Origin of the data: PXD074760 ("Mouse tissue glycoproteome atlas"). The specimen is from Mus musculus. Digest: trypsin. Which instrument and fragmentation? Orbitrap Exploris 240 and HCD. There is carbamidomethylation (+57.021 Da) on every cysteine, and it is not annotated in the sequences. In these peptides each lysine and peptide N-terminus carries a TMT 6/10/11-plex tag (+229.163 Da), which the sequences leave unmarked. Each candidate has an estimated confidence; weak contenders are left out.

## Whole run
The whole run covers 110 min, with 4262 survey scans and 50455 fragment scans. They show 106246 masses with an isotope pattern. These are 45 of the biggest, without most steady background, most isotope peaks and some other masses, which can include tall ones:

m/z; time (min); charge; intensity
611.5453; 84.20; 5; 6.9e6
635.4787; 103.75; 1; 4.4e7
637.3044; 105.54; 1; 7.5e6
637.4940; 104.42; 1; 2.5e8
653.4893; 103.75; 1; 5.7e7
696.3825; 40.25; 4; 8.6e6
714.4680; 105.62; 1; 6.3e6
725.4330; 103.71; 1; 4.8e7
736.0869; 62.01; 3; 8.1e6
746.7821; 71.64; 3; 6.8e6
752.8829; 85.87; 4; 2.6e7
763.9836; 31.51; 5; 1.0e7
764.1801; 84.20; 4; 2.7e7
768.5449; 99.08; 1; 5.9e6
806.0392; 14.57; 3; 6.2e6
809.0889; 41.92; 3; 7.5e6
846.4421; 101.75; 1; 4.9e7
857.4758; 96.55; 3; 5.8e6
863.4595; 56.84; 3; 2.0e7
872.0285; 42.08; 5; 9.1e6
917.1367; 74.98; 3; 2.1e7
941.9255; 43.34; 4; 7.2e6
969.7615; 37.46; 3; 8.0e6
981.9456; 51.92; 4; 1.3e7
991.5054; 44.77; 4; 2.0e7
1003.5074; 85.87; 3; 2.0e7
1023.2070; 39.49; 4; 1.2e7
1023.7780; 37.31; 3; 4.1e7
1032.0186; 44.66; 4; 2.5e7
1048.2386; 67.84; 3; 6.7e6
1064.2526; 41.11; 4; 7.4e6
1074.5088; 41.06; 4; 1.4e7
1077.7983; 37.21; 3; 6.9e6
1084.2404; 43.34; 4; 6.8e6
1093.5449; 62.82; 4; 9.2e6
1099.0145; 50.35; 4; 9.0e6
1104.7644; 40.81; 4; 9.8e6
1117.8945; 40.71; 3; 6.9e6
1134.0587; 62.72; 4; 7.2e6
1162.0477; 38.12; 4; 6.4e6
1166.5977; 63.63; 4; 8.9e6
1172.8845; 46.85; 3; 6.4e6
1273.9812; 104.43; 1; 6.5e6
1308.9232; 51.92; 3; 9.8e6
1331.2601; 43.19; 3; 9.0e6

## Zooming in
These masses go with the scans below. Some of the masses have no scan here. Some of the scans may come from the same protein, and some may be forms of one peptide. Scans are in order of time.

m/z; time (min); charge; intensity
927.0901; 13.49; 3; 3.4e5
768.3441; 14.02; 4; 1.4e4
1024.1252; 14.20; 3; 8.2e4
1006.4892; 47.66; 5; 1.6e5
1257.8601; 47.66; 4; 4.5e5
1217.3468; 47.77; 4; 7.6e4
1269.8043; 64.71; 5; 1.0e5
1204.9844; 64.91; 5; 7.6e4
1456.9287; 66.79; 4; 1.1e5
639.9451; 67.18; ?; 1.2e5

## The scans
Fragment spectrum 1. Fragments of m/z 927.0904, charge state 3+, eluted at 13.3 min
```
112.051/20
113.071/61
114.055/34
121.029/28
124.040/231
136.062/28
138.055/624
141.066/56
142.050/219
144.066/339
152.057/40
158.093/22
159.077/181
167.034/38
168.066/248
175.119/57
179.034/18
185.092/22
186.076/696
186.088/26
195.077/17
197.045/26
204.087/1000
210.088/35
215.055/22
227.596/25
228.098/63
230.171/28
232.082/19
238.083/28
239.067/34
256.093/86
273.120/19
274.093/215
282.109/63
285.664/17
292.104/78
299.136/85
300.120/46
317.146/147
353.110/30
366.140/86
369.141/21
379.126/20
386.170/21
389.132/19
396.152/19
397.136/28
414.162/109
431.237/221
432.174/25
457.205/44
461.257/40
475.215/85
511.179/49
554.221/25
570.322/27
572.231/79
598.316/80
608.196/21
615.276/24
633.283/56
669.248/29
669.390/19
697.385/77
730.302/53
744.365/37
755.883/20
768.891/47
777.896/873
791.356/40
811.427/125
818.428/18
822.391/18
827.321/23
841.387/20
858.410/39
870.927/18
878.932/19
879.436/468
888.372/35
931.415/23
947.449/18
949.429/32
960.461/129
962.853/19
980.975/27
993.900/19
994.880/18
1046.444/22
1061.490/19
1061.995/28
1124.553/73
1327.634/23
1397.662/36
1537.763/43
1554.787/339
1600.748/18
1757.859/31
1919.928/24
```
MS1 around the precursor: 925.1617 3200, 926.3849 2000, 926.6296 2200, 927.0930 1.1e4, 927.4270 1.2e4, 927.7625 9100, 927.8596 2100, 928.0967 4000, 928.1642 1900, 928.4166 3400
What each peak is: 204.087 [oxonium HexNAc], 777.896 [Y0²⁺], 186.076 [oxonium HexNAc-H2O], 138.055 [oxonium HexNAc fragment], 879.436 [Y1²⁺], 144.066 [oxonium HexNAc fragment], 1554.787 [Y0], 168.066 [oxonium HexNAc-2H2O], 431.237 [y4], 274.093 [oxonium NeuAc-H2O], 811.427 [b6], 366.140 [oxonium HexHexNAc], 598.316 [b4], 292.104 [oxonium NeuAc], 697.385 [b5], 1124.553 [b9], 175.119 [y1], 461.257 [b3], 858.410 [y8], 744.365 [y7], 1757.859 [Y1], 230.171 [intact tag], 570.322 [a4], 186.088 [int AN], 158.093 [y1-NH3], 841.387 [y8-NH3], 669.390 [a5]
Proposed sequence: GSSHVNPTDANAR with O-linked sugar of composition HexNAc3Hex2NeuAc1 (+1224.439 Da); the site is not settled
Chance of being right: 90%

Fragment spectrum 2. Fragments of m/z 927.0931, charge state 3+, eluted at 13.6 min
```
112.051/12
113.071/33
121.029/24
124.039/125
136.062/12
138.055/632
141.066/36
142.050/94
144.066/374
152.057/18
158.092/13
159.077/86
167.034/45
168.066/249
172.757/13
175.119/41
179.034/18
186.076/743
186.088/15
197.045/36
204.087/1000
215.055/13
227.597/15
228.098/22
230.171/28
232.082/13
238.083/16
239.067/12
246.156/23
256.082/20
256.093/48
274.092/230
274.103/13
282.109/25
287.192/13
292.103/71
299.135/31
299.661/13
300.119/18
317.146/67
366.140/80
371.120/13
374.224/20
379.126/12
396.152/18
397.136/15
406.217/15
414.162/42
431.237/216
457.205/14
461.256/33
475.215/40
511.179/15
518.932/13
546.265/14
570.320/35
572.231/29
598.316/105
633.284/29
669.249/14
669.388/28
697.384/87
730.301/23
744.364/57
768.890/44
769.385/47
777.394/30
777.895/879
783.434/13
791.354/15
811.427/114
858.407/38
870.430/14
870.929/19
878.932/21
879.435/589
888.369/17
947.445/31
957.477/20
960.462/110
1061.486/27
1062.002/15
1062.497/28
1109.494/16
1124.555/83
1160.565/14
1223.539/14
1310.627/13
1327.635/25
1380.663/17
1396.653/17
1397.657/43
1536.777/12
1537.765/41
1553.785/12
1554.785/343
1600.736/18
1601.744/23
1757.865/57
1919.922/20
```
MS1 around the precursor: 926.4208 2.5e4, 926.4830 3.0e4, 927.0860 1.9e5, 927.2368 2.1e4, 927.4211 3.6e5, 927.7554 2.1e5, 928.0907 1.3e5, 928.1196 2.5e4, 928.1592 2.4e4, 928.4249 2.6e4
What each peak is: 204.087 [oxonium HexNAc], 777.895 [Y0²⁺], 186.076 [oxonium HexNAc-H2O], 138.055 [oxonium HexNAc fragment], 879.435 [Y1²⁺], 144.066 [oxonium HexNAc fragment], 1554.785 [Y0], 168.066 [oxonium HexNAc-2H2O], 274.092 [oxonium NeuAc-H2O], 431.237 [y4], 811.427 [b6], 598.316 [b4], 697.384 [b5], 1124.555 [b9], 366.140 [oxonium HexHexNAc], 292.103 [oxonium NeuAc], 744.364 [y7], 1757.865 [Y1], 175.119 [y1], 858.407 [y8], 570.320 [a4], 461.256 [b3], 230.171 [intact tag], 669.388 [a5], 246.156 [y2], 957.477 [y9], 374.224 [b2], 1380.663 [b12], 406.217 [b6²⁺], 186.088 [int AN], 546.265 [y5], 299.661 [b4²⁺], 287.192 [b1], 158.092 [y1-NH3], 518.932 [Y0³⁺], 783.434 [a6]
Proposed sequence: GSSHVNPTDANAR plus O-linked sugar of composition HexNAc3Hex2NeuAc1 (+1224.439 Da), site not determined
Chance of being right: 90%

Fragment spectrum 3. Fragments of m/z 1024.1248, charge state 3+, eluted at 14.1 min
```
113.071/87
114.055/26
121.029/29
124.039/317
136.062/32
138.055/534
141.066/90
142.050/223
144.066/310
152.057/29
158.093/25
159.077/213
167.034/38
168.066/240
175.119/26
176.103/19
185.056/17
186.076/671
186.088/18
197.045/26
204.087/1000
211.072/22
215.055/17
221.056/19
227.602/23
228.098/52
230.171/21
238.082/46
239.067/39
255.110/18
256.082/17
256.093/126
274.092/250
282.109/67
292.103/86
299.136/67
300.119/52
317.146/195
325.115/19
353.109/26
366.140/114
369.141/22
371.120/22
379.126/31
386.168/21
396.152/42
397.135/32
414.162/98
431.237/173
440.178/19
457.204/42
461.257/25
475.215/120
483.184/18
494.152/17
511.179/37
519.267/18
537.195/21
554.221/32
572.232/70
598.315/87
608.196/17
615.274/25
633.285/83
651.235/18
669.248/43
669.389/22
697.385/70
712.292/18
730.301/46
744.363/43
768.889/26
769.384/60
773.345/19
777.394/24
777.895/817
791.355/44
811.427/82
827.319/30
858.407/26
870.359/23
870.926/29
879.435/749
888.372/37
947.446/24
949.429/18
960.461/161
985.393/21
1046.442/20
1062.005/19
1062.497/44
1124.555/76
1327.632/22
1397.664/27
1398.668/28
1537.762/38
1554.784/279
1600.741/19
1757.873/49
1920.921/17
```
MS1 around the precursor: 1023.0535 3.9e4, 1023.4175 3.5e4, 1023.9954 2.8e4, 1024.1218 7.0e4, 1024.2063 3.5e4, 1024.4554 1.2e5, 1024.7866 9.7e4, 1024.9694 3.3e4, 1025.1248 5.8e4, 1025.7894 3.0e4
What each peak is: 204.087 [oxonium HexNAc], 777.895 [Y0²⁺], 879.435 [Y1²⁺], 186.076 [oxonium HexNAc-H2O], 138.055 [oxonium HexNAc fragment], 144.066 [oxonium HexNAc fragment], 1554.784 [Y0], 274.092 [oxonium NeuAc-H2O], 168.066 [oxonium HexNAc-2H2O], 431.237 [y4], 366.140 [oxonium HexHexNAc], 598.315 [b4], 292.103 [oxonium NeuAc], 811.427 [b6], 1124.555 [b9], 697.385 [b5], 1757.873 [Y1], 744.363 [y7], 175.119 [y1], 858.407 [y8], 461.257 [b3], 158.093 [y1-NH3], 669.389 [a5], 230.171 [intact tag], 186.088 [int AN]
Proposed sequence: GSSHVNPTDANAR with O-linked sugar of composition HexNAc3Hex2NeuAc2 (+1515.535 Da); the site is not settled
Chance of being right: 90%

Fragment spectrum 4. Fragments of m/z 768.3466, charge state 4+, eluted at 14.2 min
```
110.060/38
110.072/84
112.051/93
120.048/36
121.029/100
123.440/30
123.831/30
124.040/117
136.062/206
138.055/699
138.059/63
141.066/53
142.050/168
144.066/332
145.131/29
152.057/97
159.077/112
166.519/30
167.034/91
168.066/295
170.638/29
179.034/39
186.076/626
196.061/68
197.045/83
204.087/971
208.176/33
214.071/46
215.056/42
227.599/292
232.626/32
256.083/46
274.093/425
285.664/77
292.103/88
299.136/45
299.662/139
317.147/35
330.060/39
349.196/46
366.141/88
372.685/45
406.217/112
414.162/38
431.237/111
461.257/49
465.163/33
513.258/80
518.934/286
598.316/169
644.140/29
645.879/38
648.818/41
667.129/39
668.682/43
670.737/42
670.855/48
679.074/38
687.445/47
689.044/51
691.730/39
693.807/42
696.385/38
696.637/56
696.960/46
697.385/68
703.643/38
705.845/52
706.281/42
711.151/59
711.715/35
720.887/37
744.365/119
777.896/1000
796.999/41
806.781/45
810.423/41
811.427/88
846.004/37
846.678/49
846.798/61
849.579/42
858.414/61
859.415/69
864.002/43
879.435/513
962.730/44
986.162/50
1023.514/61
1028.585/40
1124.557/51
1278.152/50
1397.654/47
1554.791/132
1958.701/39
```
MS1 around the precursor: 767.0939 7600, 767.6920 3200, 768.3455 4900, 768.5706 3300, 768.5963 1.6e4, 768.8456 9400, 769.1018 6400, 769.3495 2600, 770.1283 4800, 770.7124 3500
What each peak is: 777.896 [Y0²⁺], 204.087 [oxonium HexNAc], 138.055 [oxonium HexNAc fragment], 186.076 [oxonium HexNAc-H2O], 879.435 [Y1²⁺], 274.093 [oxonium NeuAc-H2O], 144.066 [oxonium HexNAc fragment], 168.066 [oxonium HexNAc-2H2O], 518.934 [Y0³⁺], 598.316 [b4], 299.662 [b4²⁺], 1554.791 [Y0], 744.365 [y7], 406.217 [b6²⁺], 431.237 [y4], 811.427 [b6], 366.141 [oxonium HexHexNAc], 292.103 [oxonium NeuAc], 110.072 [Imm-H], 697.385 [b5], 858.414 [y8], 1124.557 [b9], 461.257 [b3], 349.196 [b5²⁺], 372.685 [y7²⁺]
Proposed sequence: GSSHVNPTDANAR with O-linked sugar of composition HexNAc3Hex2NeuAc2 (+1515.535 Da); the site is not settled
Chance of being right: 90%

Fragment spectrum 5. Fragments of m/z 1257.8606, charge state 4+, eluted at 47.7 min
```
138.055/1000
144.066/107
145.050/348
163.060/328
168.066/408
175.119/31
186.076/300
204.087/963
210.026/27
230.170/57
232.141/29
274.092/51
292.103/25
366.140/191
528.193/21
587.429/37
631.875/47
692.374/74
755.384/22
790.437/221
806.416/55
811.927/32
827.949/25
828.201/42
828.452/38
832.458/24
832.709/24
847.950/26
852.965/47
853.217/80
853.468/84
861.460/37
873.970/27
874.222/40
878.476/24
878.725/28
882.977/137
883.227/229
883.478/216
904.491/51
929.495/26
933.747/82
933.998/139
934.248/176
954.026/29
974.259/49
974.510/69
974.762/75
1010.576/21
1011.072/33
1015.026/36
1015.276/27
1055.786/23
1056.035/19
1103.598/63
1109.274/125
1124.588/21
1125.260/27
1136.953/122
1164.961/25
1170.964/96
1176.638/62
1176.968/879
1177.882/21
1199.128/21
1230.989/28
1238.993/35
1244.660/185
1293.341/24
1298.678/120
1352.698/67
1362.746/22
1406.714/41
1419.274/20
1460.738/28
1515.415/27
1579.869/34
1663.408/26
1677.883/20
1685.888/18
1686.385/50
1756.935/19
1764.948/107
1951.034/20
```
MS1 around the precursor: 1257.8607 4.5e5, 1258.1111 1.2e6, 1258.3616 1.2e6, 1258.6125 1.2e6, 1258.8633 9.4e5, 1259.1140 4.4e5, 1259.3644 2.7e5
What each peak is: 138.055 [oxonium HexNAc fragment], 204.087 [oxonium HexNAc], 1176.968 [Y1³⁺], 168.066 [oxonium HexNAc-2H2O], 186.076 [oxonium HexNAc-H2O], 883.227 [Y1⁴⁺ 13C], 790.437 [y12²⁺], 883.478 [Y1⁴⁺ 13C2], 366.140 [oxonium HexHexNAc], 1244.660 [Y2³⁺], 934.248 [Y2⁴⁺ 13C2], 933.998 [Y2⁴⁺ 13C], 882.977 [Y1⁴⁺], 1109.274 [Y0³⁺], 1298.678 [Y3³⁺], 144.066 [oxonium HexNAc fragment], 1764.948 [Y1²⁺], 933.747 [Y2⁴⁺], 974.762 [Y3⁴⁺ 13C2], 692.374 [y6], 974.510 [Y3⁴⁺ 13C], 1352.698 [Y4³⁺], 230.170 [intact tag], 806.416 [y7], 904.491 [y14²⁺], 974.259 [Y3⁴⁺], 631.875 [y9²⁺], 1406.714 [Y5³⁺], 587.429 [b1], 1579.869 [y12], 1011.072 [y16²⁺ 13C], 175.119 [y1], 954.026 [y15²⁺], 232.141 [y2], 873.970 [b11²⁺], 847.950 [y13²⁺], 1663.408 [Y0²⁺], 528.193 [oxonium Hex2HexNAc], 1010.576 [y16²⁺]
Proposed sequence: KTNQSCELVIDSTEKVNPSYIGR with an N-glycan of about 1703 Da, composition not settled
Chance of being right: 90%

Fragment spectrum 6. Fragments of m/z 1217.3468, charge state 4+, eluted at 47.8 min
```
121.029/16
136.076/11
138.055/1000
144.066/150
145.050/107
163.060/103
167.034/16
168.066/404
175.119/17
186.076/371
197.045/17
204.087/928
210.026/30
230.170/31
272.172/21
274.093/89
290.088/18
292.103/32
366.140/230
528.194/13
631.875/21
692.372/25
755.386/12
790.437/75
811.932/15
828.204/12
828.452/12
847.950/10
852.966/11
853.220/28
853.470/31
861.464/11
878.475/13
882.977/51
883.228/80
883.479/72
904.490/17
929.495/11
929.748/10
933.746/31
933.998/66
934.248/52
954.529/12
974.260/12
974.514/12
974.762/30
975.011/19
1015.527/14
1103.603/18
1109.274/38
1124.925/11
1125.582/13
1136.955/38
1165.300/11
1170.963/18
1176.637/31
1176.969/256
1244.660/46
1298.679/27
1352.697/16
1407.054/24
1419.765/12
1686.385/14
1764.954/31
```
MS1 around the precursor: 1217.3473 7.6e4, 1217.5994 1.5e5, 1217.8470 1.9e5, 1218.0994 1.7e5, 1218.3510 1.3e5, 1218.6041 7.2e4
What each peak is: 138.055 [oxonium HexNAc fragment], 204.087 [oxonium HexNAc], 168.066 [oxonium HexNAc-2H2O], 186.076 [oxonium HexNAc-H2O], 1176.969 [Y1³⁺], 366.140 [oxonium HexHexNAc], 144.066 [oxonium HexNAc fragment], 883.228 [Y1⁴⁺ 13C], 790.437 [y12²⁺], 883.479 [Y1⁴⁺ 13C2], 933.998 [Y2⁴⁺ 13C], 934.248 [Y2⁴⁺ 13C2], 882.977 [Y1⁴⁺], 1244.660 [Y2³⁺], 1109.274 [Y0³⁺], 230.170 [intact tag], 1764.954 [Y1²⁺], 933.746 [Y2⁴⁺], 974.762 [Y3⁴⁺ 13C2], 1298.679 [Y3³⁺], 692.372 [y6], 631.875 [y9²⁺], 975.011 [Y3⁴⁺ 13C3], 904.490 [y14²⁺], 175.119 [y1], 1352.697 [Y4³⁺], 528.194 [oxonium Hex2HexNAc], 1419.765 [b8], 974.514 [Y3⁴⁺ 13C], 974.260 [Y3⁴⁺], 136.076 [Imm-Y], 847.950 [y13²⁺]
Proposed sequence: KTNQSCELVIDSTEKVNPSYIGR with an N-glycan of about 1541 Da, composition not settled
Chance of being right: 90%

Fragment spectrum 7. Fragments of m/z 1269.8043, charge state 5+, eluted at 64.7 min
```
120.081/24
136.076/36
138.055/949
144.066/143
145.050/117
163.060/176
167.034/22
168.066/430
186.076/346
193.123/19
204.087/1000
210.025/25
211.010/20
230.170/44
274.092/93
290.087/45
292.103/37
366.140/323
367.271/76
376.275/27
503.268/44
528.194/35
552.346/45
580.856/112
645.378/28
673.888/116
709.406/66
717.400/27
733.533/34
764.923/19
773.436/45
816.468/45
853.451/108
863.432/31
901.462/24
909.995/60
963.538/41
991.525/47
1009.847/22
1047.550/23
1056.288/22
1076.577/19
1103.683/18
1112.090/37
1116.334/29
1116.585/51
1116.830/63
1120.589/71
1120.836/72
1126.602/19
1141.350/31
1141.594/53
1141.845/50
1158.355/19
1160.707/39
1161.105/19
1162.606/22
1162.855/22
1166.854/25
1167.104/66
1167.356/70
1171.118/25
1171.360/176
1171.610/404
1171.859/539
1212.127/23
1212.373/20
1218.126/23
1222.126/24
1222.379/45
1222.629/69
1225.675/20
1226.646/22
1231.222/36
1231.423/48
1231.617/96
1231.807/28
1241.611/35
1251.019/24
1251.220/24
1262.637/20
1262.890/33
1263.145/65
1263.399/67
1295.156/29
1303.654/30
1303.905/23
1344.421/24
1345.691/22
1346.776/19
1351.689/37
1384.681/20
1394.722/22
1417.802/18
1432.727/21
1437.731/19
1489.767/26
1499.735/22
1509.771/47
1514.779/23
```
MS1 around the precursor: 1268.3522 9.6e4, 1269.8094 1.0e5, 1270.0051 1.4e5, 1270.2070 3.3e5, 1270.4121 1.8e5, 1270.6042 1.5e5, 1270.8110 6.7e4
What each peak is: 204.087 [oxonium HexNAc], 138.055 [oxonium HexNAc fragment], 1171.859 [Y1⁴⁺ 13C2], 168.066 [oxonium HexNAc-2H2O], 1171.610 [Y1⁴⁺ 13C], 186.076 [oxonium HexNAc-H2O], 366.140 [oxonium HexHexNAc], 1171.360 [Y1⁴⁺], 144.066 [oxonium HexNAc fragment], 673.888 [y9²⁺], 580.856 [y7²⁺], 853.451 [y12²⁺], 367.271 [y2²⁺], 1120.836 [Y0⁴⁺ 13C], 1120.589 [Y0⁴⁺], 1222.629 [Y2⁴⁺ 13C2], 1263.399 [Y3⁴⁺ 13C3], 709.406 [y10²⁺], 1263.145 [Y3⁴⁺ 13C2], 909.995 [y13²⁺], 991.525 [y14²⁺], 552.346 [y6²⁺], 816.468 [b6], 773.436 [y11²⁺], 1222.379 [Y2⁴⁺ 13C], 230.170 [intact tag], 503.268 [b3], 963.538 [b7], 1160.707 [y7], 1112.090 [y17²⁺], 136.076 [Imm-Y], 528.194 [oxonium Hex2HexNAc], 733.533 [y2], 1262.890 [Y3⁴⁺ 13C], 1295.156 [y20²⁺], 645.378 [y8²⁺], 376.275 [y1], 717.400 [b5], 120.081 [Imm-F], 1222.126 [Y2⁴⁺], 1047.550 [y25³⁺], 1218.126 [y19-NH3²⁺], 1009.847 [y24³⁺], 1345.691 [y21²⁺], 1225.675 [b9], 1262.637 [Y3⁴⁺], 1126.602 [b8], 764.923 [y11-NH3²⁺], 1346.776 [y9], 1076.577 [y16²⁺], 1161.105 [y18-NH3²⁺], 1103.683 [y6], 1417.802 [y10]
Proposed sequence: GTDLTVFYVNISHLTHNDAGLYICQAGEGPSADKK, glycosylated (about 1865 Da of glycan, composition uncertain), taking the precursor as the M+1 isotope peak
Chance of being right: 90%

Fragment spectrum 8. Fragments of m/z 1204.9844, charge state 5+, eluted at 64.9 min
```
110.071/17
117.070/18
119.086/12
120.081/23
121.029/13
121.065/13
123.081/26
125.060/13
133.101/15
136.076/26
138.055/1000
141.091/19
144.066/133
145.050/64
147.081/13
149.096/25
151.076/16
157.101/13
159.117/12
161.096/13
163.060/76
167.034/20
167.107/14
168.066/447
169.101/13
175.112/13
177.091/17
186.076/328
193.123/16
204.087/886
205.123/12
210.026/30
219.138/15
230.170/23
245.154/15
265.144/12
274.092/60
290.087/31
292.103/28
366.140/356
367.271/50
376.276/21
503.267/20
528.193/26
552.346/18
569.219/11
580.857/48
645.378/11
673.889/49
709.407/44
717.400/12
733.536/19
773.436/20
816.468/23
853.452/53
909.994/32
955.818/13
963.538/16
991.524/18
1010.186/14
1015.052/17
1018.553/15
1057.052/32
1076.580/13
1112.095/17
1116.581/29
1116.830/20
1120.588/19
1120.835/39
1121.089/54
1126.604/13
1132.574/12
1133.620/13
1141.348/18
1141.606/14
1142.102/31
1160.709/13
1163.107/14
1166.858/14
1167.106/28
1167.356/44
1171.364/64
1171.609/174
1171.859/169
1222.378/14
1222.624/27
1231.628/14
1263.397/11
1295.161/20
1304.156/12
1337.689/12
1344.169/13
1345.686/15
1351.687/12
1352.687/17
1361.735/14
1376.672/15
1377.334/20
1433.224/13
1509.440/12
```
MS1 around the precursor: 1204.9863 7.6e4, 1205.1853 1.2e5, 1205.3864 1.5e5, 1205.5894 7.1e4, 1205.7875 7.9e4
What each peak is: 138.055 [oxonium HexNAc fragment], 204.087 [oxonium HexNAc], 168.066 [oxonium HexNAc-2H2O], 366.140 [oxonium HexHexNAc], 186.076 [oxonium HexNAc-H2O], 1171.609 [Y1⁴⁺ 13C], 1171.859 [Y1⁴⁺ 13C2], 144.066 [oxonium HexNAc fragment], 1171.364 [Y1⁴⁺], 1121.089 [Y0⁴⁺ 13C2], 853.452 [y12²⁺], 367.271 [y2²⁺], 673.889 [y9²⁺], 580.857 [y7²⁺], 709.407 [y10²⁺], 1120.835 [Y0⁴⁺ 13C], 909.994 [y13²⁺], 528.193 [oxonium Hex2HexNAc], 136.076 [Imm-Y], 120.081 [Imm-F], 816.468 [b6], 230.170 [intact tag], 376.276 [y1], 773.436 [y11²⁺], 503.267 [b3], 1295.161 [y20²⁺], 733.536 [y2], 1120.588 [Y0⁴⁺], 552.346 [y6²⁺], 991.524 [y14²⁺], 1112.095 [y17²⁺], 110.071 [Imm-H], 963.538 [b7], 1345.686 [y21²⁺], 1126.604 [b8], 1160.709 [y7], 1076.580 [y16²⁺], 717.400 [b5], 645.378 [y8²⁺]
Proposed sequence: GTDLTVFYVNISHLTHNDAGLYICQAGEGPSADKK with an N-glycan of about 1541 Da, composition not settled, taking the precursor as the M+1 isotope peak
Chance of being right: 90%

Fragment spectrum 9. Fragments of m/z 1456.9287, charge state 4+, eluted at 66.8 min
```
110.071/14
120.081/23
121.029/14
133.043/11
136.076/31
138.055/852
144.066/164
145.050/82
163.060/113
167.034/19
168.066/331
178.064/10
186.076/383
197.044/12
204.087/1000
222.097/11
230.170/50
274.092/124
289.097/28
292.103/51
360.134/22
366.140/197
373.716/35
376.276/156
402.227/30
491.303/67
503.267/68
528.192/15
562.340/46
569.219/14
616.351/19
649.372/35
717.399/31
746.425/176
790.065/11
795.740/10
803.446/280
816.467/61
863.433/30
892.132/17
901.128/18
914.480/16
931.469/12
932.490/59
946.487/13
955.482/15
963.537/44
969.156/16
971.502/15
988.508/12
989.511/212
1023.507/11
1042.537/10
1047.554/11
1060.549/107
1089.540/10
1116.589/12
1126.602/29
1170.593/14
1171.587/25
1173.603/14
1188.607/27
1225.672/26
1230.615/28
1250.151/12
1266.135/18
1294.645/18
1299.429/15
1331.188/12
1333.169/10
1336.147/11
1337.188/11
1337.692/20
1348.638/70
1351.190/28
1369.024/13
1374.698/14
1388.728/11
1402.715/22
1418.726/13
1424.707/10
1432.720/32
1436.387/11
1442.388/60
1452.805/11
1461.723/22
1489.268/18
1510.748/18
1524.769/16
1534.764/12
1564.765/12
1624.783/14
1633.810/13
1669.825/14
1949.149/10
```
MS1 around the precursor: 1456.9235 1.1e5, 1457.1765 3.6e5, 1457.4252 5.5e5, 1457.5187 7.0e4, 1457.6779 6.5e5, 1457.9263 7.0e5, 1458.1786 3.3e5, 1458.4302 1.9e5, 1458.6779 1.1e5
What each peak is: 204.087 [oxonium HexNAc], 138.055 [oxonium HexNAc fragment], 186.076 [oxonium HexNAc-H2O], 168.066 [oxonium HexNAc-2H2O], 803.446 [y6], 989.511 [y8], 366.140 [oxonium HexHexNAc], 746.425 [y5], 144.066 [oxonium HexNAc fragment], 376.276 [y1], 1060.549 [y9], 1348.638 [y11], 503.267 [b3], 491.303 [y2], 816.467 [b6], 1442.388 [Y1³⁺], 932.490 [y7], 230.170 [intact tag], 562.340 [y3], 963.537 [b7], 649.372 [y4], 373.716 [y5²⁺], 717.399 [b5], 136.076 [Imm-Y], 402.227 [y6²⁺], 1126.602 [b8], 289.097 [int CQ], 1188.607 [y10], 1225.672 [b9], 1171.587 [y10-NH3], 120.081 [Imm-F], 1461.723 [y12], 360.134 [int CQA], 616.351 [b4], 914.480 [y7-H2O], 528.192 [oxonium Hex2HexNAc], 971.502 [y8-H2O], 110.071 [Imm-H], 1374.698 [Y0³⁺], 1170.593 [y10-H2O], 1624.783 [y13], 1331.188 [b22²⁺], 1452.805 [b11], 133.043 [Imm-C(cam)], 1042.537 [y9-H2O], 795.740 [b20³⁺]
Proposed sequence: GTDLTVFYVNISHLTHNDAGLYICQAGEGPSADK, glycosylated (about 1703 Da of glycan, composition uncertain)
Chance of being right: 90%

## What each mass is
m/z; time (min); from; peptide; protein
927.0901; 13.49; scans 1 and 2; GSSHVNPTDANAR with O-linked sugar of composition HexNAc3Hex2NeuAc1 (+1224.439 Da) (unlocalised); Pigr
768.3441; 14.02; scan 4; GSSHVNPTDANAR plus O-linked sugar of composition HexNAc3Hex2NeuAc2 (+1515.535 Da), site not determined; Pigr
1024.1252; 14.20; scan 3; GSSHVNPTDANAR with O-linked sugar of composition HexNAc3Hex2NeuAc2 (+1515.535 Da); the site is not settled; Pigr
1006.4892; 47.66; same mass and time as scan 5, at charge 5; KTNQSCELVIDSTEKVNPSYIGR carrying about 1703 Da of N-glycan of unsettled composition; Pigr
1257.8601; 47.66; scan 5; KTNQSCELVIDSTEKVNPSYIGR with an N-glycan of about 1703 Da, composition not settled; Pigr
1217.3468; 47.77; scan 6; KTNQSCELVIDSTEKVNPSYIGR plus an N-glycan near 1541 Da; its composition is open; Pigr
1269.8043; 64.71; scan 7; GTDLTVFYVNISHLTHNDAGLYICQAGEGPSADKK plus an N-glycan near 1865 Da; its composition is open, taking the precursor as the M+1 isotope peak; Pigr
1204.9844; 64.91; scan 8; GTDLTVFYVNISHLTHNDAGLYICQAGEGPSADKK carrying about 1541 Da of N-glycan of unsettled composition, taking the precursor as the M+1 isotope peak; Pigr
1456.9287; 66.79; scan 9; GTDLTVFYVNISHLTHNDAGLYICQAGEGPSADK, glycosylated (about 1703 Da of glycan, composition uncertain); Pigr
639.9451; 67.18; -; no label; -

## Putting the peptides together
- Scans 1, 2, 3, 4, 5, 6, 7, 8 and 9: 4 peptides of Polymeric immunoglobulin receptor (Pigr, O70570). These scans cover residues 168-190, 197-231 and 570-582 of its 771 residues.